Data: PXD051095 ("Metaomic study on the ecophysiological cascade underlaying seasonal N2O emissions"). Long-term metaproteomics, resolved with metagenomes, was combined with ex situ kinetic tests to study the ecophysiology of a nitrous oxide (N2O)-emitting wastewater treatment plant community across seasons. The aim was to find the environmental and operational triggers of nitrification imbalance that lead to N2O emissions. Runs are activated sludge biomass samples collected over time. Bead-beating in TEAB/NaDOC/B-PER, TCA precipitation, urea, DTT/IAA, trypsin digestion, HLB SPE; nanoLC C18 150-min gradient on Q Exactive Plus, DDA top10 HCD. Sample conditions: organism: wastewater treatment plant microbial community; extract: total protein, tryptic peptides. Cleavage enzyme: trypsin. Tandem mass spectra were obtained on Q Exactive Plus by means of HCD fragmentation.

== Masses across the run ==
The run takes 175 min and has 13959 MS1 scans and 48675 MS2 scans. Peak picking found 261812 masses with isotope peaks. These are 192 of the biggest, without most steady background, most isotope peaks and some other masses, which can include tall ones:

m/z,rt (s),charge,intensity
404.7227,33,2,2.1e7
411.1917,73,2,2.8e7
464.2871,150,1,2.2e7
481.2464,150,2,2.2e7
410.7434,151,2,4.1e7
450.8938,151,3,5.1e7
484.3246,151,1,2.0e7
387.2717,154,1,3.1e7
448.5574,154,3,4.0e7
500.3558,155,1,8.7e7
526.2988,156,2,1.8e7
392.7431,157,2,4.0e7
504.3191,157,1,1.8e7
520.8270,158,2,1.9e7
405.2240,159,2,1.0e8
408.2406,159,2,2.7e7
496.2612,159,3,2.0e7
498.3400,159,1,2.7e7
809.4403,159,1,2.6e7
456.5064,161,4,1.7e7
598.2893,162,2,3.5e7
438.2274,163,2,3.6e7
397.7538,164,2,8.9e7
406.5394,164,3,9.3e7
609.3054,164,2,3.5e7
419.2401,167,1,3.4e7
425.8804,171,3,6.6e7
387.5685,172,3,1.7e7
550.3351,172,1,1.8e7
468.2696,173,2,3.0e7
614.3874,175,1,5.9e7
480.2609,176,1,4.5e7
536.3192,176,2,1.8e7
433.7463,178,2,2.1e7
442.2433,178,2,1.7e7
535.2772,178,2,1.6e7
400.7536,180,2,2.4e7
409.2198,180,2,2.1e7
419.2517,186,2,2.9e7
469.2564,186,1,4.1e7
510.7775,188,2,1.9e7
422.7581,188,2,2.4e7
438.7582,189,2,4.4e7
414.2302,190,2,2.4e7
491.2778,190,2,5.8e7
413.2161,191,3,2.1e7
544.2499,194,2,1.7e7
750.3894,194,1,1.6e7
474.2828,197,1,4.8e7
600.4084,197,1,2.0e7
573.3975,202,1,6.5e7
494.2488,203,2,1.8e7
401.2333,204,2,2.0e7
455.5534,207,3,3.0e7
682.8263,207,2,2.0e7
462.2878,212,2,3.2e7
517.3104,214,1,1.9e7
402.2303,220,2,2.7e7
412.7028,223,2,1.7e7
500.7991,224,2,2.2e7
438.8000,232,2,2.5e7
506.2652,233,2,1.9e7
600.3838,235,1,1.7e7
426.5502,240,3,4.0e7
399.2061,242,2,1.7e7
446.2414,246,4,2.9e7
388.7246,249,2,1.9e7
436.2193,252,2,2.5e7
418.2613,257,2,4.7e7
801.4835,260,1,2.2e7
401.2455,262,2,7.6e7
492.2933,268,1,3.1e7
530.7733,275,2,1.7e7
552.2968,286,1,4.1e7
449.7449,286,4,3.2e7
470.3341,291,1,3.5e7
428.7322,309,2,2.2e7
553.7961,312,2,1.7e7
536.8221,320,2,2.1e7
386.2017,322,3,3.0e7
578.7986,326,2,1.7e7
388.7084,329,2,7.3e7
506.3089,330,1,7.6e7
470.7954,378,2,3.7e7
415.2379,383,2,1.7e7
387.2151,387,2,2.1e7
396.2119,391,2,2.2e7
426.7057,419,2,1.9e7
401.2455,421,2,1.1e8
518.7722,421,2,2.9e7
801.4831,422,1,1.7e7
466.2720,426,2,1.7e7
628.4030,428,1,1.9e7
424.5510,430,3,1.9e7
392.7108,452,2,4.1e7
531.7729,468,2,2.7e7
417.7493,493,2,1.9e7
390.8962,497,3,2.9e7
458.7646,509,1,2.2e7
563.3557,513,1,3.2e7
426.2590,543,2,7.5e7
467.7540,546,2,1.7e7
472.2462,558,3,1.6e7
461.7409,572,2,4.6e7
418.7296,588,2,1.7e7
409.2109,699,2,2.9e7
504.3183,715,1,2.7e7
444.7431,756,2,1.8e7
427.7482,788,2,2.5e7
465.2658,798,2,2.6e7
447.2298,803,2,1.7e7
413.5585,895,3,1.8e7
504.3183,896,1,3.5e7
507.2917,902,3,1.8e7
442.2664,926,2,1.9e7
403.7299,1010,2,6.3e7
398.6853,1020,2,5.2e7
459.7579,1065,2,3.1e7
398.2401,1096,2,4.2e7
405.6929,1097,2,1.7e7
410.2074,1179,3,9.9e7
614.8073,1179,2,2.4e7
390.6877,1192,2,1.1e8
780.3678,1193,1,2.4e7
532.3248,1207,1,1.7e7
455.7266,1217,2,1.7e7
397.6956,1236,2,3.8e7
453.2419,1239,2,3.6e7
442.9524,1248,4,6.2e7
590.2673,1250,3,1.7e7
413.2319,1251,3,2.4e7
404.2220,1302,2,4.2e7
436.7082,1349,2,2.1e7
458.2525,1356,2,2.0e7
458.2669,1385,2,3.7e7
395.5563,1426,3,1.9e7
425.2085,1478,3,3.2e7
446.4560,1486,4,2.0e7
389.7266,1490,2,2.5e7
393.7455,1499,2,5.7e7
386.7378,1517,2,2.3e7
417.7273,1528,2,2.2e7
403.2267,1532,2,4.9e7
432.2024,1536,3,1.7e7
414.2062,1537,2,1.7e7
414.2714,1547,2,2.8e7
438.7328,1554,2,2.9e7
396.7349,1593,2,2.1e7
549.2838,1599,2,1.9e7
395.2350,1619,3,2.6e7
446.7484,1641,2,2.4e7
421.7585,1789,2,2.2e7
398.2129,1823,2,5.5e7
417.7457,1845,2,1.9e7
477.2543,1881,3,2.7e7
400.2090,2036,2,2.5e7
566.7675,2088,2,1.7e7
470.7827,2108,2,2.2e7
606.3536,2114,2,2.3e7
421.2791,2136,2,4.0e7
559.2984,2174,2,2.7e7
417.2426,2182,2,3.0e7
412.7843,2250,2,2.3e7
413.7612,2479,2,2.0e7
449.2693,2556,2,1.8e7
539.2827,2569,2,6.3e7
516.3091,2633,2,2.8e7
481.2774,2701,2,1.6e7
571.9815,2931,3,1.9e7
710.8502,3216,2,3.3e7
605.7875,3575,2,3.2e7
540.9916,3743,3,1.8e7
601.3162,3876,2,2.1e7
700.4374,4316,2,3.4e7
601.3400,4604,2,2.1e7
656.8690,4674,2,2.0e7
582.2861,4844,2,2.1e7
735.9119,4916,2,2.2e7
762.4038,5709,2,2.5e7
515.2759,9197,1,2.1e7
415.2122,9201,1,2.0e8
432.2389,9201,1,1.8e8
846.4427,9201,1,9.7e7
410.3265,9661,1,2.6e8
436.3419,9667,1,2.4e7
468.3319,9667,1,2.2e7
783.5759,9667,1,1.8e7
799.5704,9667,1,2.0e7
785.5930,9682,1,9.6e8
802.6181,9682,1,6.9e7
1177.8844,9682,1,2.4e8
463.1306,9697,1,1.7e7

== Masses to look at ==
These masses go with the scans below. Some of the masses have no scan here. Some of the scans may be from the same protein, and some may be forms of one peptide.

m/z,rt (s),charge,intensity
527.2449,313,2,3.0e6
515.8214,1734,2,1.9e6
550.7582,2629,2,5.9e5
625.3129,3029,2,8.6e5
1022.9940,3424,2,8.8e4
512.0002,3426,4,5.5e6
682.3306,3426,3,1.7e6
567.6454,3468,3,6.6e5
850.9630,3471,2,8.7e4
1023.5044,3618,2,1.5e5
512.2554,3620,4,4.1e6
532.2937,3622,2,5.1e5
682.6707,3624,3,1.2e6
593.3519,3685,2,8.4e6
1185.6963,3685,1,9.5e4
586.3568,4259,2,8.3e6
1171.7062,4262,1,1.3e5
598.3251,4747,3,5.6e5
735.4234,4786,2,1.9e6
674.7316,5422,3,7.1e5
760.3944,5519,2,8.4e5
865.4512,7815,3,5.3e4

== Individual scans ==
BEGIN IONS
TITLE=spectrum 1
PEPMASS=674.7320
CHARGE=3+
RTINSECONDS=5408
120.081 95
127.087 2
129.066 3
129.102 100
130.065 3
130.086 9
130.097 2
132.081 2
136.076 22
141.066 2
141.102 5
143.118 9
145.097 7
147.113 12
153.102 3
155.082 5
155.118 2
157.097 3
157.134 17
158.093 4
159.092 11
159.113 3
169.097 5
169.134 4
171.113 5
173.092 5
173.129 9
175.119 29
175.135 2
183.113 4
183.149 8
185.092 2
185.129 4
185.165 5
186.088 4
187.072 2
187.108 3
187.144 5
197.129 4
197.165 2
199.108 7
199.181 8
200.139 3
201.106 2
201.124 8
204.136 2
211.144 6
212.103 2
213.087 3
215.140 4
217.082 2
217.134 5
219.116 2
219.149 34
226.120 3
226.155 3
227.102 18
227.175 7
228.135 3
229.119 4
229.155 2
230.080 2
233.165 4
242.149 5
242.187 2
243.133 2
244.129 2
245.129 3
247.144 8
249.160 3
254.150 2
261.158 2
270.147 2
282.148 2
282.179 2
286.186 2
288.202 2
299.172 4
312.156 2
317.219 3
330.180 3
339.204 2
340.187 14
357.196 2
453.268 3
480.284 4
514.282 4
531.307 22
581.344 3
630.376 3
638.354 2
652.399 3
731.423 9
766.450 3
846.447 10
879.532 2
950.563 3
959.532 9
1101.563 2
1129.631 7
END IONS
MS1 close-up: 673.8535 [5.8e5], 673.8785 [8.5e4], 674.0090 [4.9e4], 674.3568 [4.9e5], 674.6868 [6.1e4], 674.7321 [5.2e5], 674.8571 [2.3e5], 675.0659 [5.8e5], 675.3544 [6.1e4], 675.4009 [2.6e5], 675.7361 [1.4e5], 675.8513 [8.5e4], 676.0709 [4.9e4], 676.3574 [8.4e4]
Hits:
#1 AIKPEILQGIIDTVPMKR, probability 99%
Protein: 3-oxoacyl-[acyl-carrier-protein] reductase FabG (fabG_5, A0A080LSW6, Candidatus Accumulibacter)
Explained peaks: [(157.134, "a2"), (158.093, "y1-NH3"), (175.119, "y1"), (185.129, "b2"), (197.129, "b4-NH3(2+)"), (261.158, "b5-H2O(2+)"), (286.186, "y2-NH3"), (514.282, "y4-NH3"), (531.307, "y4"), (630.376, "y5"), (652.399, "b6"), (731.423, "y6"), (846.447, "y7"), (950.563, "b9"), (959.532, "y8"), (1129.631, "y10")]

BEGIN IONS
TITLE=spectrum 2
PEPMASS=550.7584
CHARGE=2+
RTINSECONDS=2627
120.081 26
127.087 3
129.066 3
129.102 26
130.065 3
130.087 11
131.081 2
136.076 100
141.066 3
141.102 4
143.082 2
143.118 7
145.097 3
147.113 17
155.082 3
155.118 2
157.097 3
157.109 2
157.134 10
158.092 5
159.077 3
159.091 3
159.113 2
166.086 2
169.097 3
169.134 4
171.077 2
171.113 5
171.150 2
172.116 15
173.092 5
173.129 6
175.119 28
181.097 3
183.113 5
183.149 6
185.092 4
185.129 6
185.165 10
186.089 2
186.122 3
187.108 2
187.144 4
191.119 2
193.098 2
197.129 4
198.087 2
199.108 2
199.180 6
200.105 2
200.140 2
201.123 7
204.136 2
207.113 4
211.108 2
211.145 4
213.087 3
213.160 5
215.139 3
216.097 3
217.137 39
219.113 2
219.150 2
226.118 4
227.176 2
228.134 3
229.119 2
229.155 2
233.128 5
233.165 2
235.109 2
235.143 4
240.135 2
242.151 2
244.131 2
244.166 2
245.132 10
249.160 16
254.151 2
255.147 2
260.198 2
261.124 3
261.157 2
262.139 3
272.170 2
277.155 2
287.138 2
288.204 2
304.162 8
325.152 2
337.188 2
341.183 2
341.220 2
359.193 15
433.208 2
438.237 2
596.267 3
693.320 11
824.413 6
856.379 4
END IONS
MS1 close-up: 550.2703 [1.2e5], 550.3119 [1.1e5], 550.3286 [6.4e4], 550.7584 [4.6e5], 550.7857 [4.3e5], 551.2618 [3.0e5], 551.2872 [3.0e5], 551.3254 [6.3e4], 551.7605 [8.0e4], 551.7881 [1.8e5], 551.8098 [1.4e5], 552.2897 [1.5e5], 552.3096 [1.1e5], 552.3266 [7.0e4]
Hits:
#1 MLYPYEER, probability 98%
Protein: Putative Nitrate oxidoreductase, beta subunit (nxrB1, D8PI40, Nitrospira defluvii)
Explained peaks: [(136.076, "imm Y"), (157.109, "y1-H2O"), (158.092, "y1-NH3"), (175.119, "y1"), (217.137, "a2"), (245.132, "b2"), (287.138, "y2-NH3"), (304.162, "y2"), (433.208, "y3"), (596.267, "y4"), (693.320, "y5"), (856.379, "y6")]

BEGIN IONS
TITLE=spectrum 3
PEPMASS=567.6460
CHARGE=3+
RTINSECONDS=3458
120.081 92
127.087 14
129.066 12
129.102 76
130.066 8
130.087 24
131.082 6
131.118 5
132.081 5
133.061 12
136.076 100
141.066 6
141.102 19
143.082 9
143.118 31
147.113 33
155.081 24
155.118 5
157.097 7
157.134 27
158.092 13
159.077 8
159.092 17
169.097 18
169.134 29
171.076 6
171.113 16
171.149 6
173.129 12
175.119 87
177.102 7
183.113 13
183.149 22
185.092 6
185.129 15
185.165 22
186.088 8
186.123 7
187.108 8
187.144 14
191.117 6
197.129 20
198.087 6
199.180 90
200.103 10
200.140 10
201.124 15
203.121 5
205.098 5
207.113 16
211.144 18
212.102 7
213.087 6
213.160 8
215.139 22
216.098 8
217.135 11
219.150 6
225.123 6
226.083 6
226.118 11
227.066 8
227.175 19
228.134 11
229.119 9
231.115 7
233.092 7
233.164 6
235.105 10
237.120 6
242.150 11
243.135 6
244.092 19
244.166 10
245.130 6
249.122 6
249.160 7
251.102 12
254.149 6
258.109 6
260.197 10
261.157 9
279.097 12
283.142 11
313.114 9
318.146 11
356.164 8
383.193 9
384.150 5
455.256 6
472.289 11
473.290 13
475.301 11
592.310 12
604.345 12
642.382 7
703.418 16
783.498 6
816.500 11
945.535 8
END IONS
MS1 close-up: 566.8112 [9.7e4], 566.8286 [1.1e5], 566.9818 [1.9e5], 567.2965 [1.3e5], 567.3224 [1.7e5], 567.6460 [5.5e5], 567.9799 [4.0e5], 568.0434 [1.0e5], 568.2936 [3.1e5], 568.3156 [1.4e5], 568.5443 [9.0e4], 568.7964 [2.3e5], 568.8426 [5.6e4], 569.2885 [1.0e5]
Hits:
#1 LIDQSAQEIVETAKR, probability 99%
Protein: Small ribosomal subunit protein uS10 (rpsJ, A0A5S4EL21, Candidatus Accumulibacter)
Explained peaks: [(158.092, "y1-NH3"), (175.119, "y1"), (199.180, "a2"), (227.175, "b2"), (475.301, "y4"), (604.345, "y5"), (703.418, "y6"), (816.500, "y7"), (945.535, "y8")]

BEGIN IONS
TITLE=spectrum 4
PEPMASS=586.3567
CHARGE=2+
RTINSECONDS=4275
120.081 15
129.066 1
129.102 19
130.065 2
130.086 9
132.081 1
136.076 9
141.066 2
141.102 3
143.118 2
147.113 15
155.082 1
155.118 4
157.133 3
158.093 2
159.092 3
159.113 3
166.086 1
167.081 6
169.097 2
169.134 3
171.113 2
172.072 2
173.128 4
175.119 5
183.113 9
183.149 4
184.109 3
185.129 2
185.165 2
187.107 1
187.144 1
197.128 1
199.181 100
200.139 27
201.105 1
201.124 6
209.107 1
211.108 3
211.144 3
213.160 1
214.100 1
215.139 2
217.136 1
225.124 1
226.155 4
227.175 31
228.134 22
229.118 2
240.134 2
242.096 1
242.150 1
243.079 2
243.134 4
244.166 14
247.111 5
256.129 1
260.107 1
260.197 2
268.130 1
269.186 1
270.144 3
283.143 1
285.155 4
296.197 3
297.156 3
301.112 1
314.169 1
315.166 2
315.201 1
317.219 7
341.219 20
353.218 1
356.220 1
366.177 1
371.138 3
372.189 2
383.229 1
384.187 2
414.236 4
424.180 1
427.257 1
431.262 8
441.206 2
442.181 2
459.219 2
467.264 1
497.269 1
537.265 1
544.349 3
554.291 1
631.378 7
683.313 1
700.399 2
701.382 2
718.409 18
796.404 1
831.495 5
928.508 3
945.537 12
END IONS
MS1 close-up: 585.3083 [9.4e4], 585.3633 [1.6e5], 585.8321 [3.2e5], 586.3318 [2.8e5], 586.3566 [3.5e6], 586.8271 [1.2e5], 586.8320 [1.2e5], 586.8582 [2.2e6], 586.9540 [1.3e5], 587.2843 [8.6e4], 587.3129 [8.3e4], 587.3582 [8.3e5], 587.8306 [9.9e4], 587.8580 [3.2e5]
Hits:
#1 IINISSLNGLK, probability 99%
Protein: 3-oxoacyl-[acyl-carrier-protein] reductase FabG (fabG_5, A0A080LSW6, Candidatus Accumulibacter)
Explained peaks: [(129.102, "y1-H2O"), (130.086, "y1-NH3"), (143.118, "internal GL-CO"), (147.113, "y1"), (171.113, "internal GL"), (172.072, "internal NG"), (173.128, "internal IS-CO"), (183.113, "internal IS-H2O"), (199.181, "a2"), (200.139, "internal IN-CO"), (201.124, "internal IS"), (227.175, "b2"), (228.134, "internal IN"), (260.197, "y2"), (285.155, "internal LNG"), (297.156, "internal NIS-H2O"), (315.166, "internal NIS"), (317.219, "y3"), (341.219, "b3"), (372.189, "internal SLNG"), (414.236, "y4-NH3"), (431.262, "y4"), (544.349, "y5"), (631.378, "y6"), (700.399, "y7-H2O"), (701.382, "y7-NH3"), (718.409, "y7"), (831.495, "y8"), (928.508, "y9-NH3"), (945.537, "y9")]

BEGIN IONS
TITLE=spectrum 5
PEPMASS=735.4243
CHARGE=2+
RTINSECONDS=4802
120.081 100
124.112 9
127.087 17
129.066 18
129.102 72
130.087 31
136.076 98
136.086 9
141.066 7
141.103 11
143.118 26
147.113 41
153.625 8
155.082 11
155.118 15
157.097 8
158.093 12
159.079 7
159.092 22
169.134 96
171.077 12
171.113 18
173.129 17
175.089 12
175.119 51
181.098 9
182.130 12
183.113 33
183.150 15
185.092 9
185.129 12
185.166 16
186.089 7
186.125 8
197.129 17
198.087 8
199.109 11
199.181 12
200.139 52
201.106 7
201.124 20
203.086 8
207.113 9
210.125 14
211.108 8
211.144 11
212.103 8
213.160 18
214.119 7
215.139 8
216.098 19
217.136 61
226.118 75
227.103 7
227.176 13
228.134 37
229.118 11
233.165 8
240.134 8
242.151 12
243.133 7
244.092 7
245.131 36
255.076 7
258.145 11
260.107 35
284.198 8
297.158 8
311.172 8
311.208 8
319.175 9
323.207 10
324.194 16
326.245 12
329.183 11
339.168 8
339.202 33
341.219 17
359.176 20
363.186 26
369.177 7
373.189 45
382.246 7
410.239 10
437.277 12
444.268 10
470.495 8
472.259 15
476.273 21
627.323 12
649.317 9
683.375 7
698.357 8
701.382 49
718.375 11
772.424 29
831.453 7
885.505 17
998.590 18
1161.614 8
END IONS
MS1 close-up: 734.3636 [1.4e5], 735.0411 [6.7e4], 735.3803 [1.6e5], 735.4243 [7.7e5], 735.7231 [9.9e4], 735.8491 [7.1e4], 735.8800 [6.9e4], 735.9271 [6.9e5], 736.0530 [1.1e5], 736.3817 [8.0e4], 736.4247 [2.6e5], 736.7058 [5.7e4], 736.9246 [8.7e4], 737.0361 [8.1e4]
Hits:
#1 LMQVLLAPQISEK, probability 99%
Protein: Large ribosomal subunit protein uL23 (rplW, A0A5S4EL10, Candidatus Accumulibacter)
Explained peaks: [(129.102, "y1-H2O"), (130.087, "y1-NH3"), (147.113, "y1"), (217.136, "a2"), (245.131, "b2"), (258.145, "y2-H2O"), (297.158, "internal APQ"), (311.172, "internal QIS-H2O"), (326.245, "internal VLL"), (329.183, "internal QIS"), (339.202, "internal PQI"), (341.219, "internal QVL"), (359.176, "internal MQV"), (363.186, "y3"), (373.189, "b3"), (410.239, "internal LAPQ"), (472.259, "b4"), (476.273, "y4"), (683.375, "y6-H2O"), (701.382, "y6"), (772.424, "y7"), (885.505, "y8"), (998.590, "y9")]

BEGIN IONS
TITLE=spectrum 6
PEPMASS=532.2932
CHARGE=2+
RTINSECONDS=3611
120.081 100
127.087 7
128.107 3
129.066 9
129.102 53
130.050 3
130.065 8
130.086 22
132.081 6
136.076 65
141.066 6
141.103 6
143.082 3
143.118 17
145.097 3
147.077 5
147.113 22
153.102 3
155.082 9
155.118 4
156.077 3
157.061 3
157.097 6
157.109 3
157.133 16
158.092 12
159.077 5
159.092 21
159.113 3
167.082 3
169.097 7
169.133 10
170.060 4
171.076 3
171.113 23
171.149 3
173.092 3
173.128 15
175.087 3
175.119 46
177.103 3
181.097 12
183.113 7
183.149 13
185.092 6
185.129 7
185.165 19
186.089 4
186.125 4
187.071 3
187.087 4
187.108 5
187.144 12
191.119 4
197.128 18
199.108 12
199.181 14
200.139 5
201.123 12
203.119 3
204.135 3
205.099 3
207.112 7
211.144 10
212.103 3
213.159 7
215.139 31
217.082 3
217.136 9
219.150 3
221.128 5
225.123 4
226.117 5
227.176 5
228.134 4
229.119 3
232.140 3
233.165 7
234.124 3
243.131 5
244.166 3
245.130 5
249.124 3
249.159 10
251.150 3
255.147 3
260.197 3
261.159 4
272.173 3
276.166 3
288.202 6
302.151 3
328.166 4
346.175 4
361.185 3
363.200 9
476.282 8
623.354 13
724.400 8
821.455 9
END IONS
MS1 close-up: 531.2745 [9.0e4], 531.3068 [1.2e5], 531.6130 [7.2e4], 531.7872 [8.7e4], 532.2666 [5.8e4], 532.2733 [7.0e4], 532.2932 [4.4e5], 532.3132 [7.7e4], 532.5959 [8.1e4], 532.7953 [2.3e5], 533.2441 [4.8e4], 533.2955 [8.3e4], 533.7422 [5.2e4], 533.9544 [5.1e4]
Hits:
#1 ELPTFISTR, probability 95%
Protein: a variant or close relative of Aconitate hydratase B (ACCUM_2991, A0A5S4EQ30, Candidatus Accumulibacter)
Explained peaks: [(120.081, "imm F"), (157.109, "y1-H2O"), (158.092, "y1-NH3"), (175.119, "y1"), (215.139, "a2"), (225.123, "b2-H2O"), (243.131, "b2"), (276.166, "y2"), (346.175, "y3-NH3"), (363.200, "y3"), (476.282, "y4"), (623.354, "y5"), (724.400, "y6"), (821.455, "y7")]

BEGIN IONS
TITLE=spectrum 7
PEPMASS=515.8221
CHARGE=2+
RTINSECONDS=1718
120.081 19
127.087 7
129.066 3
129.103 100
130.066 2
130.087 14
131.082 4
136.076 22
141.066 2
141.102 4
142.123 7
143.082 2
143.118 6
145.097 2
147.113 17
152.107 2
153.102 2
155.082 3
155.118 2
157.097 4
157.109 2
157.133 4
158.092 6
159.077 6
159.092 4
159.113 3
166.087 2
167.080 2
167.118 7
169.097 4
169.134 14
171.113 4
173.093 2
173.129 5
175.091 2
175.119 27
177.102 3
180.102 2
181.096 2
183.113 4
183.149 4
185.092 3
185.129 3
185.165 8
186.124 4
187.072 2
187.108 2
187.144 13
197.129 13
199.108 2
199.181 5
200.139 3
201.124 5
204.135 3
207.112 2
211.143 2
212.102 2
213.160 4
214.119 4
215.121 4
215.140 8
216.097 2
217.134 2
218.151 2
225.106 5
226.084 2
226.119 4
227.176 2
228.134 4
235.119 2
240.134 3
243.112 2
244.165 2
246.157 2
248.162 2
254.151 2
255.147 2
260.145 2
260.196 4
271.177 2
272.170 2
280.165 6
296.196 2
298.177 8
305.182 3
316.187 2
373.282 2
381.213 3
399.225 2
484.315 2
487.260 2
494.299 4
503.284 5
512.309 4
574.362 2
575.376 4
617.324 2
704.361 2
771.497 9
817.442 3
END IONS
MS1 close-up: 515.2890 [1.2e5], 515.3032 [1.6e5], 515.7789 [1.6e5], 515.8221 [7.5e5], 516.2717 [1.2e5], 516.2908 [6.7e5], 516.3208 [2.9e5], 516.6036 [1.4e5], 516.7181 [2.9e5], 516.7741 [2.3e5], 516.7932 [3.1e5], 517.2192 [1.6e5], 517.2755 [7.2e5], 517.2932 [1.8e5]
Hits:
#1 KMPVTTLLK, probability 90%
Protein: DNA-directed RNA polymerase subunit beta (rpoB, A0A5S4EJ58, Candidatus Accumulibacter)
Explained peaks: [(129.103, "y1-H2O"), (130.087, "y1-NH3"), (147.113, "y1"), (260.145, "b2"), (260.196, "y2"), (373.282, "y3"), (575.376, "y5"), (771.497, "y7")]

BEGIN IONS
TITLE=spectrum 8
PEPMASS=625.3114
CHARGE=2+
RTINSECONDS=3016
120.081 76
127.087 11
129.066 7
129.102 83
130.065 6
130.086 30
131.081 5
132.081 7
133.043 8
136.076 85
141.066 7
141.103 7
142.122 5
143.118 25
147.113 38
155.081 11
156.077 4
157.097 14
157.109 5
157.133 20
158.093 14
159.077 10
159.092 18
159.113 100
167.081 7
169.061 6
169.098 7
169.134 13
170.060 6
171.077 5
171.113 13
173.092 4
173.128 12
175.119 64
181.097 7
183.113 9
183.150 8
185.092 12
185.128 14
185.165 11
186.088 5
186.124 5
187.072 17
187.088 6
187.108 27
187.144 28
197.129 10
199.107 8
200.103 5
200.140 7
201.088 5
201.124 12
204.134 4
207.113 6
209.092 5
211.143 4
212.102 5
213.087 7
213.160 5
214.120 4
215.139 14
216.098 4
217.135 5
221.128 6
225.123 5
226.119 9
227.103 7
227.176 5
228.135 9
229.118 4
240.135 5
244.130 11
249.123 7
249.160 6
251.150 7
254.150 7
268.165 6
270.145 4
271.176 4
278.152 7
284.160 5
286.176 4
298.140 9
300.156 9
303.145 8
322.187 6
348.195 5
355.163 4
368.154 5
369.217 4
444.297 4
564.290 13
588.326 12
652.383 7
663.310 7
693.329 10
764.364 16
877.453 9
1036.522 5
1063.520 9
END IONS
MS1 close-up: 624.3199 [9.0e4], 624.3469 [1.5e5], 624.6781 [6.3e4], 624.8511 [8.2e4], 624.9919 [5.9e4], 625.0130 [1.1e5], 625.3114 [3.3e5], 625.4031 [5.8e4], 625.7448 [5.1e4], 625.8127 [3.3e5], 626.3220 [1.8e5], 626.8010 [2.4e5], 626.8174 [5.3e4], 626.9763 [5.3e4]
Hits:
#1 SVGELAENQFR, probability 99%
Protein: DNA-directed RNA polymerase subunit beta (rpoB, A0A5S4EJ58, Candidatus Accumulibacter)
Explained peaks: [(120.081, "imm F"), (157.109, "y1-H2O"), (158.093, "y1-NH3"), (159.113, "a2"), (169.098, "b2-H2O"), (175.119, "y1"), (187.108, "b2"), (226.119, "b3-H2O"), (244.130, "b3"), (300.156, "internal GEL"), (322.187, "y2"), (355.163, "b4-H2O"), (564.290, "y4"), (693.329, "y5"), (764.364, "y6"), (877.453, "y7"), (1063.520, "y9")]

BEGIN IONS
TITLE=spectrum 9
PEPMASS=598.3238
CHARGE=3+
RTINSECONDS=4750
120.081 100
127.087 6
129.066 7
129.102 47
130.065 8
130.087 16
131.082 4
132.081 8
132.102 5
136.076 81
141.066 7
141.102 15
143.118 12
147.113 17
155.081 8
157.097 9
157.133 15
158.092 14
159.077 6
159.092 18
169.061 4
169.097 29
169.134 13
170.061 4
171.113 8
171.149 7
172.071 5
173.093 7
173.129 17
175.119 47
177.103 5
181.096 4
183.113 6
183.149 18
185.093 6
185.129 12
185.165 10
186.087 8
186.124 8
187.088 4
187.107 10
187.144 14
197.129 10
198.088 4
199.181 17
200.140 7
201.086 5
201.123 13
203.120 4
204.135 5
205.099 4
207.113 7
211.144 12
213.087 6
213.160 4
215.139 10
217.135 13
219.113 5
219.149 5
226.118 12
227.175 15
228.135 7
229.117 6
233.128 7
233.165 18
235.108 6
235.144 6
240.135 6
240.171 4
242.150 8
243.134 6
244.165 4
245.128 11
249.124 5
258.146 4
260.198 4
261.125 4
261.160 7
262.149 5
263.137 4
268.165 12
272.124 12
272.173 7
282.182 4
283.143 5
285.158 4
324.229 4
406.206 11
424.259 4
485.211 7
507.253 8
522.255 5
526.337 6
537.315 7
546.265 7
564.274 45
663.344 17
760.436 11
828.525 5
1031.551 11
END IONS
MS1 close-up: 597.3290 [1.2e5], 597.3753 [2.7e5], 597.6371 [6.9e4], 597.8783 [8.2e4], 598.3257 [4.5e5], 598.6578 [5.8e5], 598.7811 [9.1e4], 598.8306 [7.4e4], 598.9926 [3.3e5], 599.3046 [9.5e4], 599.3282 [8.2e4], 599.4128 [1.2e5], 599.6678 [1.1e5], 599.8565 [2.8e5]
Hits:
#1 KGNLIAYVGDVVGTGSSR, probability 99%
Protein: Aconitate hydratase B (ACCUM_2991, A0A5S4EQ30, Candidatus Accumulibacter)
Explained peaks: [(136.076, "imm Y"), (158.092, "y1-NH3"), (169.097, "b2-NH3"), (175.119, "y1"), (186.124, "b2"), (240.135, "internal VGT-H2O"), (245.128, "y2-NH3"), (258.146, "internal VGT"), (262.149, "y2"), (272.124, "internal VGD"), (272.173, "a3"), (283.143, "b3-NH3"), (285.158, "internal GNL"), (406.206, "y4"), (507.253, "y5"), (526.337, "b5"), (546.265, "y6-H2O"), (564.274, "y6"), (663.344, "y7"), (760.436, "b7"), (1031.551, "b10")]

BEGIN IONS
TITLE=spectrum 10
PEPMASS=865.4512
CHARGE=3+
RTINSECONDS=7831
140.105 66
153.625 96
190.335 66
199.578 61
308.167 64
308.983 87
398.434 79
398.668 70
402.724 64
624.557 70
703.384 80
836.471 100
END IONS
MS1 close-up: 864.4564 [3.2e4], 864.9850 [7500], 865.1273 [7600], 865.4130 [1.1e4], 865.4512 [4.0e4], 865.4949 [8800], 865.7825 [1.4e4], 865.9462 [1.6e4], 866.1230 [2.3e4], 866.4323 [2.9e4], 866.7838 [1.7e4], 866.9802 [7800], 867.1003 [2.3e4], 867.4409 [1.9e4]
Hits: not identified

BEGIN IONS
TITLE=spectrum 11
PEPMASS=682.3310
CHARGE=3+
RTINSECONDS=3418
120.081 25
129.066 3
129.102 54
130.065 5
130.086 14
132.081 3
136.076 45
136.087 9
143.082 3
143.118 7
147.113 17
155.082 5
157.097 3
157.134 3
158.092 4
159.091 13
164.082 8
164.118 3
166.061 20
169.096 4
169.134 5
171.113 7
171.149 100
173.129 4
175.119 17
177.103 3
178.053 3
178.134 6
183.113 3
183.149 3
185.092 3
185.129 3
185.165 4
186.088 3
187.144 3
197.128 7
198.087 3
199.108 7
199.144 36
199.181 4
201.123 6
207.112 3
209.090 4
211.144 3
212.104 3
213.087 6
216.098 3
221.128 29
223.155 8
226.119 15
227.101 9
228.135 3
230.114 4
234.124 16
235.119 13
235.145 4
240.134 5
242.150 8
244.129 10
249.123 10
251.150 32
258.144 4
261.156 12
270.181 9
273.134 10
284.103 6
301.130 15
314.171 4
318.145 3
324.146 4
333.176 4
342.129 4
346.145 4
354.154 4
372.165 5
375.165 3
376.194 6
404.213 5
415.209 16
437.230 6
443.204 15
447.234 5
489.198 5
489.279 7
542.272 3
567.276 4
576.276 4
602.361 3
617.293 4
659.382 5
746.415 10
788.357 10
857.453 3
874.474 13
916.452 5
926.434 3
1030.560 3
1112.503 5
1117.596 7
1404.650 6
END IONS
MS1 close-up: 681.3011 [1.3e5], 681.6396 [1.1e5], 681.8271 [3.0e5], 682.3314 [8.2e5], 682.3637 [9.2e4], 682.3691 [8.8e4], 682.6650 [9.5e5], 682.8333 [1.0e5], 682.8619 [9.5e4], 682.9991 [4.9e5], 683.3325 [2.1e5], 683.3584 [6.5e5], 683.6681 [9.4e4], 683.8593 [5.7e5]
Hits:
#1 VVAAYHPEFDKPDEWNK, probability 99%
Protein: a variant or close relative of 3-oxoacyl-[acyl-carrier-protein] reductase FabG (fabG_5, A0A080LSW6, Candidatus Accumulibacter)
Explained peaks: [(120.081, "imm F"), (129.102, "y1-H2O"), (130.086, "y1-NH3"), (136.076, "imm Y"), (147.113, "y1"), (159.091, "imm W"), (171.149, "a2"), (199.144, "b2"), (242.150, "internal VAA"), (244.129, "y2-NH3"), (261.156, "y2"), (270.181, "b3"), (342.129, "internal PDE"), (372.165, "internal AYH"), (443.204, "internal AAYH"), (447.234, "y3"), (489.198, "internal PEFD"), (576.276, "y4"), (617.293, "internal PEFDK"), (788.357, "y6"), (916.452, "y7"), (1404.650, "y11")]

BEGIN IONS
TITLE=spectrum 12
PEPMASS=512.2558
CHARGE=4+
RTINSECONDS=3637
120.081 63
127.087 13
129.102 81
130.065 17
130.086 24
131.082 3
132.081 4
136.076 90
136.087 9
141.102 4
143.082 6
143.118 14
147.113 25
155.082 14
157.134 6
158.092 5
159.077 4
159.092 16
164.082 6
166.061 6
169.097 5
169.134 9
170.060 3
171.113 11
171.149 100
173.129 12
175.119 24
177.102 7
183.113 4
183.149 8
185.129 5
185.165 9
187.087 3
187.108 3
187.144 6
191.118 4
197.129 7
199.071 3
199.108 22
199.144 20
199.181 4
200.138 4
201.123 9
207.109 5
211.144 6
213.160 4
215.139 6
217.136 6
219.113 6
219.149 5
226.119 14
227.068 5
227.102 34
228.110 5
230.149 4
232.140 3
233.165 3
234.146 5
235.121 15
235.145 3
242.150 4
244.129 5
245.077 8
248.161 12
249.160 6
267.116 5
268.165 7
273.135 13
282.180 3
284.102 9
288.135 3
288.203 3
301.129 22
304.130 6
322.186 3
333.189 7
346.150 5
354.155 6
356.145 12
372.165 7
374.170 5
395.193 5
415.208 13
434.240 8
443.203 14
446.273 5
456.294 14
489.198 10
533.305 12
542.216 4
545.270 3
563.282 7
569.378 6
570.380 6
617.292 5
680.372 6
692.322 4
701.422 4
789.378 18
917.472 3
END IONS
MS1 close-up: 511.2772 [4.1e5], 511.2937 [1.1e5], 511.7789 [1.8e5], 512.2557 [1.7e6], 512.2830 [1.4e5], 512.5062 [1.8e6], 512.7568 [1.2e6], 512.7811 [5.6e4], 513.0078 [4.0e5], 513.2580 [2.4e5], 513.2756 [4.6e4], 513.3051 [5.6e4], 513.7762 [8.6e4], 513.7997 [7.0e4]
Hits:
#1 VVAAYHPEFDKPEEWTK, probability 99%
Protein: 3-oxoacyl-[acyl-carrier-protein] reductase FabG (fabG_5, A0A080LSW6, Candidatus Accumulibacter)
Explained peaks: [(120.081, "imm F"), (129.102, "y1-H2O"), (130.086, "y1-NH3"), (136.076, "imm Y"), (147.113, "y1"), (159.092, "imm W"), (171.149, "a2"), (199.144, "b2"), (230.149, "y2-H2O"), (242.150, "internal VAA"), (248.161, "y2"), (356.145, "internal PEE"), (372.165, "internal AYH"), (374.170, "internal PEF"), (395.193, "y6(2+)"), (434.240, "y3"), (443.203, "internal AAYH"), (489.198, "internal PEFD"), (545.270, "y4-H2O"), (563.282, "y4"), (617.292, "internal PEFDK"), (692.322, "y5"), (789.378, "y6"), (917.472, "y7")]

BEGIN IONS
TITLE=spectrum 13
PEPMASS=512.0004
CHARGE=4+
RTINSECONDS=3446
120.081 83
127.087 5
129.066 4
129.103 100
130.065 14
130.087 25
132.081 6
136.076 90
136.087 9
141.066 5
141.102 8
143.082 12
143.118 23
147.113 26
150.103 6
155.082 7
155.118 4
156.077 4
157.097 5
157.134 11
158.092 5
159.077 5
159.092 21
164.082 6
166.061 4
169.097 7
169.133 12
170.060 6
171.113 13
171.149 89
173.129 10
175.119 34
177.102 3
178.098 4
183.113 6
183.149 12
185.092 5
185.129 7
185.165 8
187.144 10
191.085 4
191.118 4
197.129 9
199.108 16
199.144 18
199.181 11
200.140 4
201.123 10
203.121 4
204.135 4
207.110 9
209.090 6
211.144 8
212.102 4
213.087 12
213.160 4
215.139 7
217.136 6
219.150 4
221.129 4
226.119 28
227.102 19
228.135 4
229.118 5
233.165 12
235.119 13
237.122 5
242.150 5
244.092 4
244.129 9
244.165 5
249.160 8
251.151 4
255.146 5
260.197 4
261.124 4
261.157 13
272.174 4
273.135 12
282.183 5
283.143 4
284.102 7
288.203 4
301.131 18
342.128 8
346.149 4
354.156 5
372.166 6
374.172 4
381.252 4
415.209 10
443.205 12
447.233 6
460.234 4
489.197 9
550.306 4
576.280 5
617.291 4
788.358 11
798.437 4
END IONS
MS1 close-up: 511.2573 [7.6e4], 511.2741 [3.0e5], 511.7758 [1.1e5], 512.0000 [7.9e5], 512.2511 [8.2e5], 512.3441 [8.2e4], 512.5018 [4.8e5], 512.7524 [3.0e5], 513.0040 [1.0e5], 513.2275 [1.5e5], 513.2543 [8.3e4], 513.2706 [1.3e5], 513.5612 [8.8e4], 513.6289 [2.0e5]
The same neutral mass as scan 11, at another charge and at about the same time. Recurring here: that scan's b2, y1, y2, y3, y4 and y6.
Hits:
#1 VVAAYHPEFDKPDEWNK, probability 90%
Protein: a variant or close relative of 3-oxoacyl-[acyl-carrier-protein] reductase FabG (fabG_5, A0A080LSW6, Candidatus Accumulibacter)
Explained peaks: [(120.081, "imm F"), (129.103, "y1-H2O"), (130.087, "y1-NH3"), (136.076, "imm Y"), (147.113, "y1"), (159.092, "imm W"), (171.149, "a2"), (199.144, "b2"), (242.150, "internal VAA"), (244.129, "y2-NH3"), (261.157, "y2"), (342.128, "internal PDE"), (372.166, "internal AYH"), (374.172, "internal PEF"), (443.205, "internal AAYH"), (447.233, "y3"), (489.197, "internal PEFD"), (576.280, "y4"), (617.291, "internal PEFDK"), (788.358, "y6")]

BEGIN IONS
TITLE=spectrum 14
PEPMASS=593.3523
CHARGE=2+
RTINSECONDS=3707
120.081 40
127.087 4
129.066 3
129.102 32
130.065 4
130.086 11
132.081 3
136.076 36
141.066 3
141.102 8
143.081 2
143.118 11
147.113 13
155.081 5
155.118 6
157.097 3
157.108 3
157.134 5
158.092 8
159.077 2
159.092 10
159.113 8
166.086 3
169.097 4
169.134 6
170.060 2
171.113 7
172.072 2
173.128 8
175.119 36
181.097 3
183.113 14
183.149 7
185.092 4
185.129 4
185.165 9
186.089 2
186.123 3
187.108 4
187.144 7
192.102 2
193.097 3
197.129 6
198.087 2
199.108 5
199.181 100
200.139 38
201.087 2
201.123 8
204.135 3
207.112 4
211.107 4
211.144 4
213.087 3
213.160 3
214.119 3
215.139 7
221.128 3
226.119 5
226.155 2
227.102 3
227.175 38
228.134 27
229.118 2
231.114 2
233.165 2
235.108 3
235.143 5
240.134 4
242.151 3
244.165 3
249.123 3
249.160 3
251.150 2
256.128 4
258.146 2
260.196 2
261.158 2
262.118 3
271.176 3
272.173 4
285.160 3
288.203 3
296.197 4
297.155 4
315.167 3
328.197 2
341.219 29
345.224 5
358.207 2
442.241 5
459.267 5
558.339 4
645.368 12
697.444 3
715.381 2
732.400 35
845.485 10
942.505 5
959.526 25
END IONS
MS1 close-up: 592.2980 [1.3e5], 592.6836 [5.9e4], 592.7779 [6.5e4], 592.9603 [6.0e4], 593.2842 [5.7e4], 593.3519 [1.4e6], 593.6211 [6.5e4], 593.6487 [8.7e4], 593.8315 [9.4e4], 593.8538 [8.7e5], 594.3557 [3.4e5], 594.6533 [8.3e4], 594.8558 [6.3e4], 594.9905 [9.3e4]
Hits:
#1 IINISSVNGLR, probability 99%
Protein: a variant or close relative of 3-oxoacyl-[acyl-carrier-protein] reductase FabG (fabG_5, A0A080LSW6, Candidatus Accumulibacter)
Explained peaks: [(157.108, "y1-H2O"), (158.092, "y1-NH3"), (175.119, "y1"), (199.181, "a2"), (227.175, "b2"), (271.176, "y2-NH3"), (288.203, "y2"), (297.155, "internal NIS-H2O"), (315.167, "internal NIS"), (328.197, "y3-NH3"), (341.219, "b3"), (345.224, "y3"), (442.241, "y4-NH3"), (459.267, "y4"), (558.339, "y5"), (645.368, "y6"), (732.400, "y7"), (845.485, "y8"), (942.505, "y9-NH3"), (959.526, "y9")]

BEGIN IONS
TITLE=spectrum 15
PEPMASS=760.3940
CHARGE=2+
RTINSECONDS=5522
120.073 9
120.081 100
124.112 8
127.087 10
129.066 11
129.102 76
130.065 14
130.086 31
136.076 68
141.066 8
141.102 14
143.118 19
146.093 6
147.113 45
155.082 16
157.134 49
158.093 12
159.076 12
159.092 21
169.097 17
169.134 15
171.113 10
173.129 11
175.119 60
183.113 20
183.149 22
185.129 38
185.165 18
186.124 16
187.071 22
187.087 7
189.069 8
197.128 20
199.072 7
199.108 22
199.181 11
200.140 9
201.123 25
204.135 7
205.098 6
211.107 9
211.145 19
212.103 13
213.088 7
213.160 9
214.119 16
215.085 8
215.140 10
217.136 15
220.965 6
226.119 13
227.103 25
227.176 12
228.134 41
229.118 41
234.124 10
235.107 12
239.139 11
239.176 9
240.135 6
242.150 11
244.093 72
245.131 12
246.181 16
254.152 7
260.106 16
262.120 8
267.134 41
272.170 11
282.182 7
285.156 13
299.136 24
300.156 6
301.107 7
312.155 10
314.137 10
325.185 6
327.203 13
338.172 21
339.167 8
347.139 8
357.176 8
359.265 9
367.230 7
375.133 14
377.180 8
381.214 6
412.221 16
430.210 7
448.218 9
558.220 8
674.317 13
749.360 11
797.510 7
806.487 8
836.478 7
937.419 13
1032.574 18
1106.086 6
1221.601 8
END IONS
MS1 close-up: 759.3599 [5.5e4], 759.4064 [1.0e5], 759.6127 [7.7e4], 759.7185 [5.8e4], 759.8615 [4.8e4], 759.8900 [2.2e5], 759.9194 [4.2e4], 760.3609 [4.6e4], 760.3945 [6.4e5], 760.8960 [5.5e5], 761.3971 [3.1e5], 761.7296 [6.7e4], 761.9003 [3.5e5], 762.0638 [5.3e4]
Hits:
#1 IDAGMPESFNVLVK, probability 99%
Protein: DNA-directed RNA polymerase subunit beta (rpoB, A0A5S4EJ58, Candidatus Accumulibacter)
Explained peaks: [(120.081, "imm F"), (129.102, "y1-H2O"), (130.086, "y1-NH3"), (147.113, "y1"), (201.123, "a2"), (211.107, "b2-H2O"), (229.118, "b2"), (246.181, "y2"), (300.156, "b3"), (339.167, "b4-H2O"), (357.176, "b4"), (359.265, "y3"), (1032.574, "y9")]

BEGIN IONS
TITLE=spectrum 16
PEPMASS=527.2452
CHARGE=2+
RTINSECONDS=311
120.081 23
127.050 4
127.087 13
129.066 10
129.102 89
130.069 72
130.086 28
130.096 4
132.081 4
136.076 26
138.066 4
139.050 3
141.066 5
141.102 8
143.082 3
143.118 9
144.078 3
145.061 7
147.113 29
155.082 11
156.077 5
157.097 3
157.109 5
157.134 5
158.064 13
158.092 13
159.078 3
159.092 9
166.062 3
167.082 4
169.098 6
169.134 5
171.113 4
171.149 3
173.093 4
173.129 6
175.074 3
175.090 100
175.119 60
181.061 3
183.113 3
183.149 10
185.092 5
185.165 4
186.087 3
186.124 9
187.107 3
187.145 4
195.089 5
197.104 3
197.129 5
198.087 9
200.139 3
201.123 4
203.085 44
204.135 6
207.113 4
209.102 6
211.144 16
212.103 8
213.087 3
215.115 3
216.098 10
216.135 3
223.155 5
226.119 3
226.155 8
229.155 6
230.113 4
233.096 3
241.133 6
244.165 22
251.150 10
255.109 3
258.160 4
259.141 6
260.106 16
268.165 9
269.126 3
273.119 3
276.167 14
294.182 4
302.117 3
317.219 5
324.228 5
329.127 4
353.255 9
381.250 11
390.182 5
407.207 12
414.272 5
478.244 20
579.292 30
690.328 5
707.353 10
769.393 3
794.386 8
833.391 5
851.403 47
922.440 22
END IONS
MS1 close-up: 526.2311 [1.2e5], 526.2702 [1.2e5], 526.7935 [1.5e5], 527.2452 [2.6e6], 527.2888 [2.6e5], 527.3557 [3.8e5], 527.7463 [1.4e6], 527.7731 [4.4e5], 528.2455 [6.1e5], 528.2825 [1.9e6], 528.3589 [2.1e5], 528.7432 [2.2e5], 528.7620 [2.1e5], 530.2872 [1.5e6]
Hits:
#1 MAGSQTAMTR, probability 99%
Protein: Poly(3-hydroxyalkanoate) polymerase subunit PhaE (E4Q23_03970, A0ABX1TRX7, Candidatus Accumulibacter)
Explained peaks: [(157.109, "y1-H2O"), (158.092, "y1-NH3"), (175.090, "a2"), (175.119, "y1"), (198.087, "internal AGS-H2O"), (203.085, "b2"), (216.098, "internal AGS"), (255.109, "internal GSQ-H2O"), (259.141, "y2-NH3"), (260.106, "b3"), (273.119, "internal GSQ"), (276.167, "y2"), (329.127, "b4-H2O"), (390.182, "y3-NH3"), (407.207, "y3"), (478.244, "y4"), (579.292, "y5"), (690.328, "y6-NH3"), (707.353, "y6"), (794.386, "y7"), (833.391, "y8-H2O"), (851.403, "y8"), (922.440, "y9")]

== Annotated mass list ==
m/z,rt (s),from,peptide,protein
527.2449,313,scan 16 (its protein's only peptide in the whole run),MAGSQTAMTR,Poly(3-hydroxyalkanoate) polymerase subunit PhaE (A0ABX1TRX7) (rests on one peptide)
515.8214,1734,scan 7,KMPVTTLLK,rpoB
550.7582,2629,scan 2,MLYPYEER,nxrB1
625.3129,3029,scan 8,SVGELAENQFR,rpoB
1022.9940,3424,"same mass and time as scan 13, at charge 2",VVAAYHPEFDKPDEWNK,a variant or close relative of 3-oxoacyl-[acyl-carrier-protein] reductase FabG (A0A080LSW6)
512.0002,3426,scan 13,VVAAYHPEFDKPDEWNK,a variant or close relative of 3-oxoacyl-[acyl-carrier-protein] reductase FabG (A0A080LSW6)
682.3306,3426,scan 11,VVAAYHPEFDKPDEWNK,a variant or close relative of 3-oxoacyl-[acyl-carrier-protein] reductase FabG (A0A080LSW6)
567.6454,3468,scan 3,LIDQSAQEIVETAKR,rpsJ
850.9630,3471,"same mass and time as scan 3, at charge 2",LIDQSAQEIVETAKR,rpsJ
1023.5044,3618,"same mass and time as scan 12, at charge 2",VVAAYHPEFDKPEEWTK,3-oxoacyl-[acyl-carrier-protein] reductase FabG (A0A080LSW6)
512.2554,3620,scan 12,VVAAYHPEFDKPEEWTK,3-oxoacyl-[acyl-carrier-protein] reductase FabG (A0A080LSW6)
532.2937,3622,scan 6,ELPTFISTR,a variant or close relative of Aconitate hydratase B (A0A5S4EQ30)
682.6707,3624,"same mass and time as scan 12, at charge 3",VVAAYHPEFDKPEEWTK,3-oxoacyl-[acyl-carrier-protein] reductase FabG (A0A080LSW6)
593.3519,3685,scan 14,IINISSVNGLR,a variant or close relative of 3-oxoacyl-[acyl-carrier-protein] reductase FabG (A0A080LSW6)
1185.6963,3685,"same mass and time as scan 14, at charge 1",IINISSVNGLR,a variant or close relative of 3-oxoacyl-[acyl-carrier-protein] reductase FabG (A0A080LSW6)
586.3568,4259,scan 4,IINISSLNGLK,3-oxoacyl-[acyl-carrier-protein] reductase FabG (A0A080LSW6)
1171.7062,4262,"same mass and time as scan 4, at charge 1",IINISSLNGLK,3-oxoacyl-[acyl-carrier-protein] reductase FabG (A0A080LSW6)
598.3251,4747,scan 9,KGNLIAYVGDVVGTGSSR,Aconitate hydratase B (A0A5S4EQ30)
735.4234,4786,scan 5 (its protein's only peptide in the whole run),LMQVLLAPQISEK,rplW (rests on one peptide)
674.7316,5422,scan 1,AIKPEILQGIIDTVPMKR,3-oxoacyl-[acyl-carrier-protein] reductase FabG (A0A080LSW6)
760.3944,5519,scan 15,IDAGMPESFNVLVK,rpoB
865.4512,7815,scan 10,unassigned,-

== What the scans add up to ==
- Scans 1, 4, 11, 12, 13 and 14: 5 peptides of 3-oxoacyl-[acyl-carrier-protein] reductase FabG (fabG_5, A0A080LSW6, Candidatus Accumulibacter) or of its close relatives.
- Scans 6 and 9: 2 peptides of Aconitate hydratase B (ACCUM_2991, A0A5S4EQ30, Candidatus Accumulibacter) or of its close relatives.
- Scans 7, 8 and 15: 3 peptides of DNA-directed RNA polymerase subunit beta (rpoB, A0A5S4EJ58, Candidatus Accumulibacter). These scans cover residues 206-214, 530-540 and 1400-1413 of its 1427 residues.